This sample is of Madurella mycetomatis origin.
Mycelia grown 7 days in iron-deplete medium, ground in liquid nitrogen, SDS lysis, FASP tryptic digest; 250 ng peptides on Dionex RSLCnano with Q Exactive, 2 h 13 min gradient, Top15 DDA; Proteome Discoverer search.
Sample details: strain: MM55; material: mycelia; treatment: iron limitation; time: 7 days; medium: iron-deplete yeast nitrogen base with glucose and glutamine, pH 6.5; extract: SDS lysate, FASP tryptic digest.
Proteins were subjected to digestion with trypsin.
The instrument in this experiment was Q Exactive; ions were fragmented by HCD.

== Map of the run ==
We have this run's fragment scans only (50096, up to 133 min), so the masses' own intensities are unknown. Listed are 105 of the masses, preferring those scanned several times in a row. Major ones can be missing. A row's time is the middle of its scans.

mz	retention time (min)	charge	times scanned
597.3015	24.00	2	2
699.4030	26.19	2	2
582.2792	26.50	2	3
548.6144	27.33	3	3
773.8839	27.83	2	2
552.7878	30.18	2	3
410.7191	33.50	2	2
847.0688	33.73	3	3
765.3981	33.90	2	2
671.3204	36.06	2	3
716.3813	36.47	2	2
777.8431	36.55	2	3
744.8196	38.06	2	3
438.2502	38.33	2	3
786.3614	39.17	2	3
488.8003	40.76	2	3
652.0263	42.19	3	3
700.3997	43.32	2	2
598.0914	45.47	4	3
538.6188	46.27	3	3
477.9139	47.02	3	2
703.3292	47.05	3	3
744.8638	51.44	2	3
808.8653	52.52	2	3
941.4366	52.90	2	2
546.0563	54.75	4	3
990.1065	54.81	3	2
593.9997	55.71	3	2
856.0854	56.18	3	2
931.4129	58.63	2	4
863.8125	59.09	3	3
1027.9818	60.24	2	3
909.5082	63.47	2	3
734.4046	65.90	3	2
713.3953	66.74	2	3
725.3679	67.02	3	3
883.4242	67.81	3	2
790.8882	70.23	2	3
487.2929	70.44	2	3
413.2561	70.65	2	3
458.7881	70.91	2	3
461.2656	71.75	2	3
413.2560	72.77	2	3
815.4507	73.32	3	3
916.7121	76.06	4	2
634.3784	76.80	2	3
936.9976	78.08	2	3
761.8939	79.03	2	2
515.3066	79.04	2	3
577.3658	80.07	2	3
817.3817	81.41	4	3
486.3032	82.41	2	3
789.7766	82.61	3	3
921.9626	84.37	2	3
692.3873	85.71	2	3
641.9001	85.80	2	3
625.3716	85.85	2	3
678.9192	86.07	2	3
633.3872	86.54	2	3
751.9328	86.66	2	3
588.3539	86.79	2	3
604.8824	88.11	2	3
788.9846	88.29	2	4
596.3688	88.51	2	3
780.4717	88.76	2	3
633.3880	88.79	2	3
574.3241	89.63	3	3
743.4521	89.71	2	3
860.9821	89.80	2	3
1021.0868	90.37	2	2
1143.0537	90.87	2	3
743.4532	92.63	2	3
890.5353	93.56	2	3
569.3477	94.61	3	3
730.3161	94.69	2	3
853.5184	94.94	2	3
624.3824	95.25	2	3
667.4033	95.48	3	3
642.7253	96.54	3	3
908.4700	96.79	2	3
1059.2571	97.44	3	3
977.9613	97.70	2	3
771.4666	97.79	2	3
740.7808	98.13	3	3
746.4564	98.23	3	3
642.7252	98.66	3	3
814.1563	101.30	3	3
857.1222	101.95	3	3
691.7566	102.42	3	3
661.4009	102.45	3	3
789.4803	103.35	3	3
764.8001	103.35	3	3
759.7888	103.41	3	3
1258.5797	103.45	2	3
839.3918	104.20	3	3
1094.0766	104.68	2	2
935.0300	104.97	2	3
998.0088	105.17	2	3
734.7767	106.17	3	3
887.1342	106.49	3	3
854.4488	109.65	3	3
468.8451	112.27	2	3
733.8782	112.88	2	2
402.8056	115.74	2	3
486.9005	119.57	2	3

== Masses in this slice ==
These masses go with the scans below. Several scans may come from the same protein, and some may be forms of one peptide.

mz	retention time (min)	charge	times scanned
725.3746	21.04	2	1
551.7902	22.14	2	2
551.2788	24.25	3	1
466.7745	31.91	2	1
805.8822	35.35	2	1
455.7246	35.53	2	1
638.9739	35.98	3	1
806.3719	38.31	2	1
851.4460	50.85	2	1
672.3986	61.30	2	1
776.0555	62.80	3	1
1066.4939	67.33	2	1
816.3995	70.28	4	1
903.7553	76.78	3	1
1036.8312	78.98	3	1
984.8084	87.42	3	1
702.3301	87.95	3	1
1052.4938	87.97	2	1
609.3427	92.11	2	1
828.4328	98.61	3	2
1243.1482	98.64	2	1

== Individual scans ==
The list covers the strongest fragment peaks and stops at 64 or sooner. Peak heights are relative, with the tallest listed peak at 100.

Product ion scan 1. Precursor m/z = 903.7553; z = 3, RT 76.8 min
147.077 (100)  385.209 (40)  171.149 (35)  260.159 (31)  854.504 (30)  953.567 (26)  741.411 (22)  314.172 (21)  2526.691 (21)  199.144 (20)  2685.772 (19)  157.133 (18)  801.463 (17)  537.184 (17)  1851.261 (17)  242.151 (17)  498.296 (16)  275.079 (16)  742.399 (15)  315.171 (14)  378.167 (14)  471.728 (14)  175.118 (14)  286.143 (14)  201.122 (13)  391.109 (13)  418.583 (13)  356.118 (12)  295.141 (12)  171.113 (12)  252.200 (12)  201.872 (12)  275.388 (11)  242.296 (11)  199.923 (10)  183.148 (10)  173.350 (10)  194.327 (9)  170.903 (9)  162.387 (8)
Candidate sequences: {"VVDAIKDLVQDC[Carbamidomethyl]NFDC[Carbamidomethyl]NDSGIALQ": "90%"}
Peak assignments:
* 147.077 = y1+
* 171.113 = int(GI)
* 171.149 = a2+
* 199.144 = b2+
* 242.151 = y2-H2O+
* 260.159 = y2+
* 275.079 = int(C[Carbamidomethyl]N)
* 314.172 = b3+
* 385.209 = b4+
* 498.296 = b5+
* 741.411 = b7+
* 854.504 = b8+
* 953.567 = b9+

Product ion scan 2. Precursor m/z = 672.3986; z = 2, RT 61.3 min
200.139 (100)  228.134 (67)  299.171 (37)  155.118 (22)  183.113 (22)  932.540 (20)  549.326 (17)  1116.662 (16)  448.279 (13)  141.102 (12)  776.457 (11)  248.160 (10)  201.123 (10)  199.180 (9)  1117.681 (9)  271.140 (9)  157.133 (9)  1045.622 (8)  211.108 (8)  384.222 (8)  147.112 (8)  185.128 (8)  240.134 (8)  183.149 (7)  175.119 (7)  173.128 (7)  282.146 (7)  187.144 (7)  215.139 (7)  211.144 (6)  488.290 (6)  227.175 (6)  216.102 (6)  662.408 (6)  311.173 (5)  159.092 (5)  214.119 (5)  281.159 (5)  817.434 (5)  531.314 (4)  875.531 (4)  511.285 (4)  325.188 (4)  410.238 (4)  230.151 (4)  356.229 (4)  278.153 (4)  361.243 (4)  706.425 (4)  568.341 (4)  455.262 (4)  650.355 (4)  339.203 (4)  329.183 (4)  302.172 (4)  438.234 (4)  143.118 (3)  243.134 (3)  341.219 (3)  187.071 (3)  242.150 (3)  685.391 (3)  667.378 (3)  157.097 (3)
Candidate sequences: {"NIALGVNLTSLTK": "99%"}
Peak assignments:
* 147.112 = y1+
* 157.097 = int(GV)
* 157.133 = int(IA-CO)
* 173.128 = int(SL-CO)
* 183.113 = int(SL-H2O)
* 185.128 = int(IA)
* 187.144 = int(LT-CO)
* 200.139 = a2+
* 201.123 = int(SL)
* 211.108 = b2-NH3+
* 214.119 = int(VN)
* 215.139 = int(LT)
* 228.134 = b2+
* 230.151 = y2-H2O+
* 242.150 = int(ALG)
* 248.160 = y2+
* 271.140 = int(GVN)
* 281.159 = b3-H2O+
* 282.146 = b3-NH3+
* 299.171 = b3+
* 302.172 = int(LTS)
* 311.173 = int(NLT-H2O)
* 329.183 = int(NLT)
* 341.219 = int(ALGV)
* 361.243 = y3+
* 384.222 = int(LGVN)
* 448.279 = y4+
* 531.314 = y5-H2O+
* 549.326 = y5+
* 568.341 = b6+
* 662.408 = y6+
* 776.457 = y7+
* 875.531 = y8+
* 932.540 = y9+
* 1045.622 = y10+
* 1116.662 = y11+

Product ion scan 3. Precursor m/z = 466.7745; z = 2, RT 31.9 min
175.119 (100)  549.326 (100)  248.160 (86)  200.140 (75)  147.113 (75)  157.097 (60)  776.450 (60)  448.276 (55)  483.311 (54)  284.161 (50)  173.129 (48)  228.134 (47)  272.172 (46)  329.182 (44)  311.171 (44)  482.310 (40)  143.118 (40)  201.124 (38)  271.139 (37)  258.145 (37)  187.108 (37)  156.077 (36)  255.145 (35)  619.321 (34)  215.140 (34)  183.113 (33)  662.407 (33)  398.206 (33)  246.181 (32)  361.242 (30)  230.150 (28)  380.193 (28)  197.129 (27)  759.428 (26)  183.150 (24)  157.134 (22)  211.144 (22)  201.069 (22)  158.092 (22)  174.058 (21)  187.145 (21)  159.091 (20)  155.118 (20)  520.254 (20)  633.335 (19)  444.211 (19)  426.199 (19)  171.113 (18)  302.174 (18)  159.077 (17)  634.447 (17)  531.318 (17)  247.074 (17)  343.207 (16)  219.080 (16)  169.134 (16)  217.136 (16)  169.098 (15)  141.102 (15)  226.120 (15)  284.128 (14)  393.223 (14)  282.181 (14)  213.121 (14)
Relative to scan 2, this peptide measures about 411.25 Da lighter. Recurring here: scan 2's y1+, y2+, y3+, y4+, y5+, y6+ and y7+. Moved by the same mass: that scan's b6+ to 157.097 (b2+ here).
Candidate sequences: {"GVNLTSLTK": "99%"}
Peak assignments:
* 147.113 = y1+
* 157.097 = b2+
* 230.150 = y2-H2O+
* 248.160 = y2+
* 271.139 = b3+
* 311.171 = int(NLT-H2O)
* 329.182 = int(NLT)
* 361.242 = y3+
* 448.276 = y4+
* 531.318 = y5-H2O+
* 549.326 = y5+
* 662.407 = y6+
* 759.428 = y7-NH3+
* 776.450 = y7+

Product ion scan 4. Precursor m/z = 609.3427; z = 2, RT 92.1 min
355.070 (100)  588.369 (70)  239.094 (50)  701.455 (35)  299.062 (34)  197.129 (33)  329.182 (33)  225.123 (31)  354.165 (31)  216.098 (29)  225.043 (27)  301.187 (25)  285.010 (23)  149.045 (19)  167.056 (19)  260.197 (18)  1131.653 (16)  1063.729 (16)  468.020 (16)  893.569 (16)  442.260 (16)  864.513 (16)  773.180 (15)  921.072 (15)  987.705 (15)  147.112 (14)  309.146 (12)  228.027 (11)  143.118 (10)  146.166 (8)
Candidate sequences: {"[Gln->pyro-Glu]-QLEYITGGLIK": "99%"}
Peak assignments:
* 147.112 = y1+
* 197.129 = a2+
* 216.098 = int(TGG)
* 225.123 = b2+
* 260.197 = y2+
* 329.182 = int(ITGG)
* 354.165 = b3+
* 588.369 = y6+
* 701.455 = y7+
* 864.513 = y8+

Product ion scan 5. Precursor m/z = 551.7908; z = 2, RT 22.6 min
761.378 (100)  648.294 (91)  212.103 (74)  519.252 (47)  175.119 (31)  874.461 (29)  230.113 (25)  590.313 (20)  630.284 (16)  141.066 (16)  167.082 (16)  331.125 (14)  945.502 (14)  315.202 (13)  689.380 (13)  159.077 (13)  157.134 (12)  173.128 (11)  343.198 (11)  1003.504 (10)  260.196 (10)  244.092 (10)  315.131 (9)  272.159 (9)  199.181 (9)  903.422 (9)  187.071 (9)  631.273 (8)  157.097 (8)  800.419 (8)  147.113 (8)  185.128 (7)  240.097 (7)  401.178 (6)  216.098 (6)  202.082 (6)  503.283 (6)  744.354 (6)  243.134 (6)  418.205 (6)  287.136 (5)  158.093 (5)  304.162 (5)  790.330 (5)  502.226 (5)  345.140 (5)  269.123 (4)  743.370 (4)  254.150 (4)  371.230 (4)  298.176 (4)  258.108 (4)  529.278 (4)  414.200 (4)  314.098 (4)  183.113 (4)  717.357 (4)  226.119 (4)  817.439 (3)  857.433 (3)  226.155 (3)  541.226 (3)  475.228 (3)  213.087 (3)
Candidate sequences: {"VGEQVSNELK": "90%"}
Peak assignments:
* 147.113 = y1+
* 157.097 = b2+
* 260.196 = y2+
* 371.230 = y3-H2O+
* 414.200 = b4+
* 503.283 = y4+
* 590.313 = y5+
* 689.380 = y6+
* 800.419 = y7-NH3+
* 817.439 = y7+
* 1003.504 = y9+

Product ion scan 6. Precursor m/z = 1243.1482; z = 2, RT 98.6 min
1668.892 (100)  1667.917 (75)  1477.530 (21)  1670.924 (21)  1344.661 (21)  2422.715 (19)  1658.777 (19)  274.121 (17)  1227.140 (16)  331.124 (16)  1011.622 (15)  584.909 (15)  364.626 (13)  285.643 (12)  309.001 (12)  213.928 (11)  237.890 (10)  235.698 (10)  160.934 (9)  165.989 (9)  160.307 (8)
Candidate sequences: {"IC[Carbamidomethyl]LSNEVPLLVEYSLAGSSYLR as its M+2 isotope": "60%"}
Peak assignments:
* 274.121 = b2+
* 331.124 = int(SNE)
* 1344.661 = y12+
* 1667.917 = y15+

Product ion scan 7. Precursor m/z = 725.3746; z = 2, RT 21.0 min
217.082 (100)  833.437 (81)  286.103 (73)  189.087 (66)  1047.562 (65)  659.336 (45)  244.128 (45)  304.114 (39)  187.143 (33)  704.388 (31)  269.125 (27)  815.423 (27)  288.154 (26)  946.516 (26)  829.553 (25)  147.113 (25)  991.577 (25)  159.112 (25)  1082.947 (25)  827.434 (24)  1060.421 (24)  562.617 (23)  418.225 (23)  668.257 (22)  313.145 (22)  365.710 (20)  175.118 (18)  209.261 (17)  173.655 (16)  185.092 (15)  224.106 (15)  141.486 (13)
Candidate sequences: {"SESVTIEASKDGVK": "99%"}
Peak assignments:
* 147.113 = y1+
* 189.087 = a2+
* 217.082 = b2+
* 244.128 = int(KD)
* 286.103 = b3-H2O+
* 288.154 = int(SVT)
* 304.114 = b3+
* 418.225 = y4+
* 704.388 = y7+
* 815.423 = y8-H2O+
* 833.437 = y8+
* 946.516 = y9+
* 1047.562 = y10+

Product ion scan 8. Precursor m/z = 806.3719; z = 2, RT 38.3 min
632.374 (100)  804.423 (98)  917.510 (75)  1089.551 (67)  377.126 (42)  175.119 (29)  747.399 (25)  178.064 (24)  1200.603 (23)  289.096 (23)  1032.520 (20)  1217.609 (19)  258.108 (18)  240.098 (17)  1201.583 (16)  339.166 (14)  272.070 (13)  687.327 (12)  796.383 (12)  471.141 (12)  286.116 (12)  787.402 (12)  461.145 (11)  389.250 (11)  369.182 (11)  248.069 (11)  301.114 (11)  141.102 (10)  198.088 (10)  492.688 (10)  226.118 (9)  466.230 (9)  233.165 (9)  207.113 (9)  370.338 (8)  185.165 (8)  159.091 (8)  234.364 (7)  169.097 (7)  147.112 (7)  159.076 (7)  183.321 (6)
Candidate sequences: {"FSC[Carbamidomethyl]QGDIGN[Deamidated]GSVTLR": "99%"}
Peak assignments:
* 175.119 = y1+
* 207.113 = a2+
* 248.069 = int(SC[Carbamidomethyl])
* 289.096 = int(C[Carbamidomethyl]Q)
* 301.114 = int(QGD)
* 377.126 = b3-H2O+
* 389.250 = y3+
* 461.145 = int(C[Carbamidomethyl]QGD)
* 632.374 = y6+
* 747.399 = y7+
* 804.423 = y8+
* 917.510 = y9+
* 1089.551 = y11+
* 1217.609 = y12+

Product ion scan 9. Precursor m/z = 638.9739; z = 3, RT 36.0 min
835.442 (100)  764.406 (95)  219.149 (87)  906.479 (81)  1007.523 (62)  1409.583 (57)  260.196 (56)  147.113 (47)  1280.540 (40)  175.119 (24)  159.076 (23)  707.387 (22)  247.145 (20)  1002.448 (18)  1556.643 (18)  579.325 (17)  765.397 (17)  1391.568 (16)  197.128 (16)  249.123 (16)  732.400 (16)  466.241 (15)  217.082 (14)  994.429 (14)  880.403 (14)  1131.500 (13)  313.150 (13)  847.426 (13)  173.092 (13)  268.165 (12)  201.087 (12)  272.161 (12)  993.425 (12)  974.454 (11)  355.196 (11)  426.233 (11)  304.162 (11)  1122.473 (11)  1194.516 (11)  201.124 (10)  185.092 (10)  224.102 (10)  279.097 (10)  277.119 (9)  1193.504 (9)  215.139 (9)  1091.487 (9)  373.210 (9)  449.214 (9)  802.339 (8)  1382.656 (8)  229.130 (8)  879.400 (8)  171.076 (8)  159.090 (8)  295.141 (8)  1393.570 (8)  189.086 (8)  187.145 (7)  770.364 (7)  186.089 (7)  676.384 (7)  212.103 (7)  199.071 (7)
Candidate sequences: {"VFESAENDRISEYDLK": "50%"}
Peak assignments:
* 147.113 = y1+
* 219.149 = a2+
* 229.130 = b2-H2O+
* 247.145 = b2+
* 260.196 = y2+
* 770.364 = y13++

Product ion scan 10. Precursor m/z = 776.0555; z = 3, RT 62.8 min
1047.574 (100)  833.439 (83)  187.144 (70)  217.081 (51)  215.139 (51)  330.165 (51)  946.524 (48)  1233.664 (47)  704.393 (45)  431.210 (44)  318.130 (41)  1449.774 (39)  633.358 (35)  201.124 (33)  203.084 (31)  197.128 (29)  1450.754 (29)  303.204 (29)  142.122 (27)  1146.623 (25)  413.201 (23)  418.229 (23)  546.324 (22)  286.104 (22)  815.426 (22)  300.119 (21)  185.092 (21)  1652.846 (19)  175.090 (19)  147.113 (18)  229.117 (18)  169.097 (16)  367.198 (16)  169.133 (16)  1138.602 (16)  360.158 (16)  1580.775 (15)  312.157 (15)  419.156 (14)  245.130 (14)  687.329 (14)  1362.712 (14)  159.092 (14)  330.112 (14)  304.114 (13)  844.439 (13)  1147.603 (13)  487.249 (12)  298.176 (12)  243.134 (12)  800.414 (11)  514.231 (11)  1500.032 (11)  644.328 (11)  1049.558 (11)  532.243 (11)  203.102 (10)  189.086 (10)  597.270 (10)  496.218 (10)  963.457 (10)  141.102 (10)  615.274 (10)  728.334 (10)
Relative to scan 7, this peptide measures about 876.41 Da heavier. Recurring here: scan 7's y1+, y4+, y7+, y8+, y9+ and y10+.
Candidate sequences: {"ITTDLMAMSESVTIEASKDGVK": "99%"}
Peak assignments:
* 147.113 = y1+
* 175.090 = int(MA-CO)
* 185.092 = int(TT-H2O)
* 187.144 = a2+
* 189.086 = int(TD-CO)
* 197.128 = b2-H2O+
* 201.124 = int(VT)
* 203.084 = int(MA)
* 203.102 = int(TT)
* 215.139 = b2+
* 217.081 = int(TD)
* 229.117 = int(DL)
* 243.134 = int(IE)
* 245.130 = int(LM)
* 286.104 = int(SES-H2O)
* 298.176 = b3-H2O+
* 300.119 = int(TTD-H2O)
* 303.204 = y3+
* 304.114 = int(SES)
* 312.157 = int(TDL-H2O)
* 318.130 = int(TTD)
* 330.165 = int(TDL)
* 360.158 = int(DLM)
* 413.201 = b4-H2O+
* 418.229 = y4+
* 419.156 = int(AMSE)
* 431.210 = b4+
* 546.324 = y5+
* 633.358 = y6+
* 704.393 = y7+
* 815.426 = y8-H2O+
* 833.439 = y8+
* 946.524 = y9+
* 1047.574 = y10+
* 1146.623 = y11+
* 1233.664 = y12+
* 1362.712 = y13+
* 1580.775 = y15+

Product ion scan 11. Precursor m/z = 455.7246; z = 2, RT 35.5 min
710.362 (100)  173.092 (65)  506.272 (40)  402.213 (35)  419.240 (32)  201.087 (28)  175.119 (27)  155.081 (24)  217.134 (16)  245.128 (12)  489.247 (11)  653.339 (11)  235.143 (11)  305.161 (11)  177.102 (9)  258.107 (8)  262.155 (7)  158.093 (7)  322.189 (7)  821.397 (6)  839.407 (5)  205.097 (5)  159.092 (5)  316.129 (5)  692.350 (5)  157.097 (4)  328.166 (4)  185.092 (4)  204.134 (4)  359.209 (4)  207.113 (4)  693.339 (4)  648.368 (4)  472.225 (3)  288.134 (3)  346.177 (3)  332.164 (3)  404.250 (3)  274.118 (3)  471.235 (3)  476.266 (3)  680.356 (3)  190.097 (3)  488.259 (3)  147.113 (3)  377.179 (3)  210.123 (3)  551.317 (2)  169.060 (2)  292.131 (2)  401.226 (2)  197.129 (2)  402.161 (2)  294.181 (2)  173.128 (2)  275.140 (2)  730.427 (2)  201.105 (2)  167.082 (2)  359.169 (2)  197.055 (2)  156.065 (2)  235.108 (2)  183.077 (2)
Candidate sequences: {"AEGFSPFR": "99%"}
Peak assignments:
* 157.097 = int(SP-CO)
* 158.093 = y1-NH3+
* 167.082 = int(SP-H2O)
* 173.092 = a2+
* 175.119 = y1+
* 177.102 = int(GF-CO)
* 183.077 = b2-H2O+
* 185.092 = int(SP)
* 201.087 = b2+
* 205.097 = int(GF)
* 207.113 = int(FS-CO)
* 235.108 = int(FS)
* 245.128 = y4-NH3++
* 258.107 = b3+
* 274.118 = int(GFS-H2O)
* 292.131 = int(GFS)
* 305.161 = y2-NH3+
* 322.189 = y2+
* 402.213 = y3-NH3+
* 419.240 = y3+
* 488.259 = y4-H2O+
* 489.247 = y4-NH3+
* 506.272 = y4+
* 653.339 = y5+
* 692.350 = y6-H2O+
* 693.339 = y6-NH3+
* 710.362 = y6+
* 821.397 = y7-H2O+
* 839.407 = y7+

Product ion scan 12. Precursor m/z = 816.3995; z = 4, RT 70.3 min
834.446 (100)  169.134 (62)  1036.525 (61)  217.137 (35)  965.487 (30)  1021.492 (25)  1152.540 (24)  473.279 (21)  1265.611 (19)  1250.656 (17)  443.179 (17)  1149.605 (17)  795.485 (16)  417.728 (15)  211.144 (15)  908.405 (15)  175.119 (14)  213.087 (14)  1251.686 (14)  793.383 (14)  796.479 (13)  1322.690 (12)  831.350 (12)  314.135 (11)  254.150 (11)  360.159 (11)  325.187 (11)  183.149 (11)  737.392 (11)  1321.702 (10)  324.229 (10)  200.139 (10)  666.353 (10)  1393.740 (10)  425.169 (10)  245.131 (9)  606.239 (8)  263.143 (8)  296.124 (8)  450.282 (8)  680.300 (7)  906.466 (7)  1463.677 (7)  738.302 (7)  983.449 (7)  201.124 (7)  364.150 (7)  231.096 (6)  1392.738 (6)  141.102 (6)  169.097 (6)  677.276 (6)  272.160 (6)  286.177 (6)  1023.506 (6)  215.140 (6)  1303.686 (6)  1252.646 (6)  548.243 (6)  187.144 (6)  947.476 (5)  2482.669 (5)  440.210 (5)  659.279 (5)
Candidate sequences: {"LMDIDQEHLGIPDTEYAATIAMPASEFKR": "99%"}
Peak assignments:
* 141.102 = int(PA-CO)
* 169.097 = int(PA)
* 175.119 = y1+
* 183.149 = int(IP-CO)
* 187.144 = int(TI-CO)
* 211.144 = int(IP)
* 213.087 = int(PD)
* 215.140 = int(TI)
* 217.137 = a2+
* 231.096 = int(TE)
* 245.131 = b2+
* 286.177 = int(ATI)
* 296.124 = int(PDT-H2O)
* 314.135 = int(PDT)
* 360.159 = b3+
* 364.150 = int(EYA)
* 417.728 = y7++
* 443.179 = int(PDTE)
* 450.282 = y3+
* 606.239 = int(PDTEY)
* 666.353 = y5+
* 677.276 = int(PDTEYA)
* 737.392 = y6+
* 834.446 = y7+
* 947.476 = y8-H2O+
* 965.487 = y8+
* 1036.525 = y9+
* 1149.605 = y10+
* 1152.540 = b10+
* 1250.656 = y11+
* 1265.611 = b11+
* 1303.686 = y12-H2O+
* 1321.702 = y12+
* 1392.738 = y13+
* 1393.740 = y13+ isotope

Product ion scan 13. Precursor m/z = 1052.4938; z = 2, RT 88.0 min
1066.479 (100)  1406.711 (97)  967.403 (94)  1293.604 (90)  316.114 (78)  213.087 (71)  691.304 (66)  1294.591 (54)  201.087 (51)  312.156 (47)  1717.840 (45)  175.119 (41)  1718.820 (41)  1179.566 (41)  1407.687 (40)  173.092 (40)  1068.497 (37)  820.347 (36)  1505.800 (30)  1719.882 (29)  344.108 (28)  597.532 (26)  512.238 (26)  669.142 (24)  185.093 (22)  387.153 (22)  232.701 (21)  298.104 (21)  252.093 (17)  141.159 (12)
Candidate sequences: {"AEDAPDVLNLVFESAENDR": "99%"}
Peak assignments:
* 173.092 = a2+
* 175.119 = y1+
* 185.093 = int(PD-CO)
* 201.087 = b2+
* 213.087 = int(PD)
* 298.104 = b3-H2O+
* 312.156 = int(PDV)
* 316.114 = b3+
* 387.153 = b4+
* 691.304 = y6+
* 820.347 = y7+
* 967.403 = y8+
* 1066.479 = y9+
* 1179.566 = y10+
* 1293.604 = y11+
* 1406.711 = y12+
* 1717.840 = y15+

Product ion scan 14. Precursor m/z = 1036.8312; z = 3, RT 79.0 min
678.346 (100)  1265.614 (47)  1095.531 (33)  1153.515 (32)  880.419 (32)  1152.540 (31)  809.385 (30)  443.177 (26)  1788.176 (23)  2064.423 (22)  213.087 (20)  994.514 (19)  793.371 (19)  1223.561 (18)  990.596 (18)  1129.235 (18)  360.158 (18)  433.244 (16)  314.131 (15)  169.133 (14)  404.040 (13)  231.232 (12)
Candidate sequences: {"LMDIDQEHLGIPDTEYAATIAMPASEFK as its M+2 isotope": "90%"}
Peak assignments:
* 213.087 = int(PD)
* 360.158 = b3+
* 443.177 = int(PDTE)
* 678.346 = y6+
* 809.385 = y7+
* 880.419 = y8+
* 1095.531 = b9+
* 1152.540 = b10+
* 1265.614 = b11+

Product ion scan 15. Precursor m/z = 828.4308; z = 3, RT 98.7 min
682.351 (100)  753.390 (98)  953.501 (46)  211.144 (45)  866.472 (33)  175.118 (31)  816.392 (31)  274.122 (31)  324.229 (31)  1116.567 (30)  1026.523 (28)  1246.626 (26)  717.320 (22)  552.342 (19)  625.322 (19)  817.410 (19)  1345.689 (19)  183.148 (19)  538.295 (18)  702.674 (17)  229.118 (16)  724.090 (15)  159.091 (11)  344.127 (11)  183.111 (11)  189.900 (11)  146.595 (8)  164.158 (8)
Candidate sequences: {"IC[Carbamidomethyl]LSNEVPLLVEYSLAGSSYLR": "99%"}
Peak assignments:
* 175.118 = y1+
* 183.148 = int(PL-CO)
* 211.144 = int(PL)
* 229.118 = int(EV)
* 274.122 = b2+
* 324.229 = int(PLL)
* 538.295 = y4+
* 552.342 = int(PLLVE)
* 625.322 = y5+
* 682.351 = y6+
* 717.320 = b6+
* 753.390 = y7+
* 816.392 = b7+
* 866.472 = y8+
* 953.501 = y9+
* 1026.523 = b9+
* 1116.567 = y10+

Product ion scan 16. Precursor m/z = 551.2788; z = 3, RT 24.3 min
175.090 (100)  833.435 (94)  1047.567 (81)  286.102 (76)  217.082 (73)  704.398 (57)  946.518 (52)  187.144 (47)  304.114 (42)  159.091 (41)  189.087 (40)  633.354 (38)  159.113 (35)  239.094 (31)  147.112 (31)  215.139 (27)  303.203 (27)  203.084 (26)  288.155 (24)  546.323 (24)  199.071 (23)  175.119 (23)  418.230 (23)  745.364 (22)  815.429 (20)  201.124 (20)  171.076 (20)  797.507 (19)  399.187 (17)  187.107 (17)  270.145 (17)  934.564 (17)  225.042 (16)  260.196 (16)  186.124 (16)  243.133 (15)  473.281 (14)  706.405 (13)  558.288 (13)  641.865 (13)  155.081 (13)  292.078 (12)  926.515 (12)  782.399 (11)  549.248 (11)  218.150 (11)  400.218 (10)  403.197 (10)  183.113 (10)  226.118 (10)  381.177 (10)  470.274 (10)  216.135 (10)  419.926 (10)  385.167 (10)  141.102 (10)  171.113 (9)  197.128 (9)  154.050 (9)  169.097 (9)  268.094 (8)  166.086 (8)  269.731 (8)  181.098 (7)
Relative to scan 7, the neutral mass is about 202.08 Da heavier. Shared peaks include that scan's y1+, y4+, y7+, y8+, y9+ and y10+.
Candidate sequences: {"AMSESVTIEASKDGVK": "99%"}
Peak assignments:
* 147.112 = y1+
* 175.090 = a2+
* 203.084 = b2+
* 270.145 = int(SVT-H2O)
* 286.102 = int(SES-H2O)
* 288.155 = int(SVT)
* 303.203 = y3+
* 304.114 = int(SES)
* 400.218 = y4-H2O+
* 418.230 = y4+
* 546.323 = y5+
* 633.354 = y6+
* 704.398 = y7+
* 815.429 = y8-H2O+
* 833.435 = y8+
* 946.518 = y9+
* 1047.567 = y10+

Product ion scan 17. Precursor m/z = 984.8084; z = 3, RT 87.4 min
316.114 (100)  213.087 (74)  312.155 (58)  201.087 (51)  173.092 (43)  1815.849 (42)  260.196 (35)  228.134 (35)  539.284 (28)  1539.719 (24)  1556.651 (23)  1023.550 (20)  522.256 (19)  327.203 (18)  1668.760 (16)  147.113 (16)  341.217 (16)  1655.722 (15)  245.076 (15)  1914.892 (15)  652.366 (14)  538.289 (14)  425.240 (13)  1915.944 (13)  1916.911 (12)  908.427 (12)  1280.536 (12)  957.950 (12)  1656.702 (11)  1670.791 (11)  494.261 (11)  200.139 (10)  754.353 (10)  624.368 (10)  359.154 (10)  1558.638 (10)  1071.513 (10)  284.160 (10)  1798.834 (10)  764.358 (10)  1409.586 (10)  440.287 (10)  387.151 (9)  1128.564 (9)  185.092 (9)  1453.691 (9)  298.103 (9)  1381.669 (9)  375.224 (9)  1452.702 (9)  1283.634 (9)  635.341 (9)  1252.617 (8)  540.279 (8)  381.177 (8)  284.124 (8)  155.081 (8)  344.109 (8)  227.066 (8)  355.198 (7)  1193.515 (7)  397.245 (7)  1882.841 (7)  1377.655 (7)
Against scan 13, this peptide measures about 848.43 Da heavier. The peaks in common include that scan's b2+, b3+ and b4+. Moved by the same mass: that scan's y1+ to 1023.550 (y8+ here), y6+ to 1539.719 (y13+ here), y7+ to 1668.760 (y14+ here), y8+ to 1815.849 (y15+ here), y9+ to 1914.892 (y16+ here).
Candidate sequences: {"AEDAPDVLNLVFESAENDRISEYDLK": "99%"}
Peak assignments:
* 147.113 = y1+
* 173.092 = a2+
* 185.092 = int(PD-CO)
* 200.139 = int(LN-CO)
* 201.087 = b2+
* 213.087 = int(PD)
* 227.066 = int(ED-H2O)
* 228.134 = int(LN)
* 245.076 = int(ED)
* 260.196 = y2+
* 284.124 = int(DAP)
* 298.103 = b3-H2O+
* 312.155 = int(PDV)
* 316.114 = b3+
* 327.203 = int(VLN)
* 341.217 = int(LNL)
* 359.154 = a4+
* 375.224 = y3+
* 387.151 = b4+
* 425.240 = int(PDVL)
* 440.287 = int(VLNL)
* 538.289 = y4+
* 539.284 = int(PDVLN)
* 652.366 = int(PDVLNL)
* 754.353 = y6+
* 908.427 = y15++
* 957.950 = y16++
* 1023.550 = y8+
* 1071.513 = y18++
* 1252.617 = y10+
* 1283.634 = y22++
* 1381.669 = y11+
* 1452.702 = y12+
* 1539.719 = y13+
* 1668.760 = y14+
* 1798.834 = y15-NH3+
* 1815.849 = y15+
* 1914.892 = y16+

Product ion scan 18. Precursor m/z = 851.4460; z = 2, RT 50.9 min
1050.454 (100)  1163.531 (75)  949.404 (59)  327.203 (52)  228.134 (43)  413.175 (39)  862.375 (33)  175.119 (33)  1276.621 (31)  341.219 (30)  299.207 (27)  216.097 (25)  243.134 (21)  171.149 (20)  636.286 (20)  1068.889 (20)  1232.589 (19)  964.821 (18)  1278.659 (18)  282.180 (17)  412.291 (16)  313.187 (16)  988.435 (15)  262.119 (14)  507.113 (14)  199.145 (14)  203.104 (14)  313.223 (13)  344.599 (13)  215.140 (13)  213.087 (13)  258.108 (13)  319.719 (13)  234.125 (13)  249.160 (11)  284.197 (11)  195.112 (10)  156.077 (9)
Candidate sequences: {"VVGGLLLTSPETC[Carbamidomethyl]AER": "99%"}
Peak assignments:
* 171.149 = a2+
* 175.119 = y1+
* 199.145 = b2+
* 215.140 = int(LT)
* 228.134 = int(GGL)
* 284.197 = int(GLL)
* 313.187 = b4+
* 327.203 = int(VGGL)
* 341.219 = int(GGLL)
* 636.286 = y5+
* 862.375 = y7+
* 949.404 = y8+
* 1050.454 = y9+
* 1163.531 = y10+
* 1276.621 = y11+

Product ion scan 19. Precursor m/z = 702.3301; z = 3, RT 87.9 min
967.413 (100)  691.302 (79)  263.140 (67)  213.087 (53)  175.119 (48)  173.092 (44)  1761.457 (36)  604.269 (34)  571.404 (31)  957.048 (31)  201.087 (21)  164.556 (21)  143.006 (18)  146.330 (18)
Candidate sequences: {"AEDAPDVLNLVFESAENDR as its M+1 isotope": "50%", "AEDAPDVLN[Deamidated]LVFESAENDR": "35%"}
The extra dalton could be deamidation or an isotope peak.
Peak assignments under the best match:
* 173.092 = a2+
* 175.119 = y1+
* 201.087 = b2+
* 213.087 = int(PD)
* 604.269 = y5+
* 691.302 = y6+
* 967.413 = y8+

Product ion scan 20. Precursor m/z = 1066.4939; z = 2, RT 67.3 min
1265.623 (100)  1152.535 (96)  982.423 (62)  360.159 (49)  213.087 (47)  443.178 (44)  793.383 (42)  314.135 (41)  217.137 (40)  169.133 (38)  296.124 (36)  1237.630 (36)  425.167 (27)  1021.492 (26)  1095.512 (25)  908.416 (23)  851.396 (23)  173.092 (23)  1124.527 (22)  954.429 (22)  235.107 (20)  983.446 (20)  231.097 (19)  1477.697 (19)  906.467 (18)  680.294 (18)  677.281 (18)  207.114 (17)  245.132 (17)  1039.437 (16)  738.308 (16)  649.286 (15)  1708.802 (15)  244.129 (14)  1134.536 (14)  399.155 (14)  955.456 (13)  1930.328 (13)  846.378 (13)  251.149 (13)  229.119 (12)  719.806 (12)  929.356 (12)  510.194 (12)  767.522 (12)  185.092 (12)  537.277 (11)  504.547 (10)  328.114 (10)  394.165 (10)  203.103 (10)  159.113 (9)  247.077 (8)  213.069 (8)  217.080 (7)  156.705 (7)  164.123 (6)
Relative to scan 12, this peptide measures about 1130.60 Da lighter. The peaks in common include that scan's b2+, b3+, b10+ and b11+.
Candidate sequences: {"LMDIDQEHLGIPDTEYAAT": "90%"}
Peak assignments:
* 173.092 = y2-H2O+
* 217.137 = a2+
* 244.129 = y3-H2O+
* 245.132 = b2+
* 296.124 = int(PDT-H2O)
* 314.135 = int(PDT)
* 360.159 = b3+
* 443.178 = int(PDTE)
* 510.194 = int(DQEH)
* 677.281 = int(PDTEYA)
* 954.429 = a8+
* 982.423 = b8+
* 1095.512 = b9+
* 1152.535 = b10+
* 1237.630 = a11+
* 1265.623 = b11+
* 1477.697 = b13+

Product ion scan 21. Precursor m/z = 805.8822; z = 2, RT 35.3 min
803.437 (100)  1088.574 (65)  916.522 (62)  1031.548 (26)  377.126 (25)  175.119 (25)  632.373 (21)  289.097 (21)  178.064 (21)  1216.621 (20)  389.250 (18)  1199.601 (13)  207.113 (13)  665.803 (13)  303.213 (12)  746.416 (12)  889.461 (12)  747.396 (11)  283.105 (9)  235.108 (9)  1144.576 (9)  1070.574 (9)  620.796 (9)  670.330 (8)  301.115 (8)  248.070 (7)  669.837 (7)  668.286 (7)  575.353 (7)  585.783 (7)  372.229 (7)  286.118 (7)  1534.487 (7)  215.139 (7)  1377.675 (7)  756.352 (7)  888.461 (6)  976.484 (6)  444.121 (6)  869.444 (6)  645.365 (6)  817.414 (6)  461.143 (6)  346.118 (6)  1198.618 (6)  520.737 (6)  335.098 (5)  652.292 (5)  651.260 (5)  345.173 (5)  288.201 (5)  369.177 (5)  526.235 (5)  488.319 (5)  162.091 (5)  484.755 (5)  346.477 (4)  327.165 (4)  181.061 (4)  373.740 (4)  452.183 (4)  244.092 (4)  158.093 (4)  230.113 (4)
Compared with scan 8, this peptide measures about 0.98 Da lighter. Recurring here: scan 8's y1+, y3+ and y6+. Moved by the same mass: that scan's y7+ to 746.416, y8+ to 803.437, y9+ to 916.522, y11+ to 1088.574, y12+ to 1216.621.
Candidate sequences: {"FSC[Carbamidomethyl]QGDIGNGSVTLR": "99%"}
Peak assignments:
* 158.093 = y1-NH3+
* 175.119 = y1+
* 207.113 = a2+
* 215.139 = int(TL)
* 235.108 = b2+
* 248.070 = int(SC[Carbamidomethyl])
* 288.201 = y2+
* 289.097 = int(C[Carbamidomethyl]Q)
* 301.115 = int(QGD)
* 346.118 = int(C[Carbamidomethyl]QG)
* 377.126 = b3-H2O+
* 389.250 = y3+
* 461.143 = int(C[Carbamidomethyl]QGD)
* 488.319 = y4+
* 575.353 = y5+
* 632.373 = y6+
* 746.416 = y7+
* 803.437 = y8+
* 916.522 = y9+
* 1031.548 = y10+
* 1088.574 = y11+
* 1198.618 = y12-H2O+
* 1199.601 = y12-NH3+
* 1216.621 = y12+

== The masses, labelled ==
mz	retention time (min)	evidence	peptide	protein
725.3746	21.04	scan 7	SESVTIEASKDGVK	DNA sliding clamp PCNA (A0A175W3Y5)
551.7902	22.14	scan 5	VGEQVSNELK	Flavonol synthase/flavanone 3-hydroxylase (A0A175WG19)
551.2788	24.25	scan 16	AMSESVTIEASKDGVK	DNA sliding clamp PCNA (A0A175W3Y5)
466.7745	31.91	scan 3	GVNLTSLTK	DNA sliding clamp PCNA (A0A175W3Y5)
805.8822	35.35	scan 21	FSC[Carbamidomethyl]QGDIGNGSVTLR	DNA sliding clamp PCNA (A0A175W3Y5)
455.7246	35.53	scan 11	AEGFSPFR	DNA sliding clamp PCNA (A0A175W3Y5)
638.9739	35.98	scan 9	VFESAENDRISEYDLK (uncertain)	DNA sliding clamp PCNA (A0A175W3Y5), if the peptide is right
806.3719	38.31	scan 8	FSC[Carbamidomethyl]QGDIGN[Deamidated]GSVTLR	DNA sliding clamp PCNA (A0A175W3Y5)
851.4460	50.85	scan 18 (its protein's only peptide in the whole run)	VVGGLLLTSPETC[Carbamidomethyl]AER	Oxidoreductase YkvO (A0A175VTV6) (rests on one peptide)
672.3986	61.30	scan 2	NIALGVNLTSLTK	DNA sliding clamp PCNA (A0A175W3Y5)
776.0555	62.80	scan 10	ITTDLMAMSESVTIEASKDGVK	DNA sliding clamp PCNA (A0A175W3Y5)
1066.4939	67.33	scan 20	LMDIDQEHLGIPDTEYAAT	DNA sliding clamp PCNA (A0A175W3Y5)
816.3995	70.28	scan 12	LMDIDQEHLGIPDTEYAATIAMPASEFKR	DNA sliding clamp PCNA (A0A175W3Y5)
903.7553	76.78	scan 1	VVDAIKDLVQDC[Carbamidomethyl]NFDC[Carbamidomethyl]NDSGIALQ	DNA sliding clamp PCNA (A0A175W3Y5)
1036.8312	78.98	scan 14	LMDIDQEHLGIPDTEYAATIAMPASEFK as its M+2 isotope	DNA sliding clamp PCNA (A0A175W3Y5)
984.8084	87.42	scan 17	AEDAPDVLNLVFESAENDRISEYDLK	DNA sliding clamp PCNA (A0A175W3Y5)
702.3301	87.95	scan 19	AEDAPDVLNLVFESAENDR as its M+1 isotope (uncertain)	DNA sliding clamp PCNA (A0A175W3Y5)
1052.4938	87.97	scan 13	AEDAPDVLNLVFESAENDR	DNA sliding clamp PCNA (A0A175W3Y5)
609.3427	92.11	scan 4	[Gln->pyro-Glu]-QLEYITGGLIK	Flavonol synthase/flavanone 3-hydroxylase (A0A175WG19)
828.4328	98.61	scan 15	IC[Carbamidomethyl]LSNEVPLLVEYSLAGSSYLR	DNA sliding clamp PCNA (A0A175W3Y5)
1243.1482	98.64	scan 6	IC[Carbamidomethyl]LSNEVPLLVEYSLAGSSYLR as its M+2 isotope (uncertain)	DNA sliding clamp PCNA (A0A175W3Y5), if the peptide is right

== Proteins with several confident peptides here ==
- Scans 1, 2, 3, 7, 8, 10, 11, 12, 13, 14, 15, 16, 17, 19, 20 and 21: 14 peptides of DNA sliding clamp PCNA (MMYC01_204287, A0A175W3Y5). These scans cover residues 15-38, 54-61, 65-77, 92-183 and 227-248 of its 259 residues. Scans 6 and 9 may belong here too.
- Scans 4 and 5: 2 peptides of Flavonol synthase/flavanone 3-hydroxylase (MMYC01_201844, A0A175WG19). These scans cover residues 276-286 and 366-375 of its 381 residues.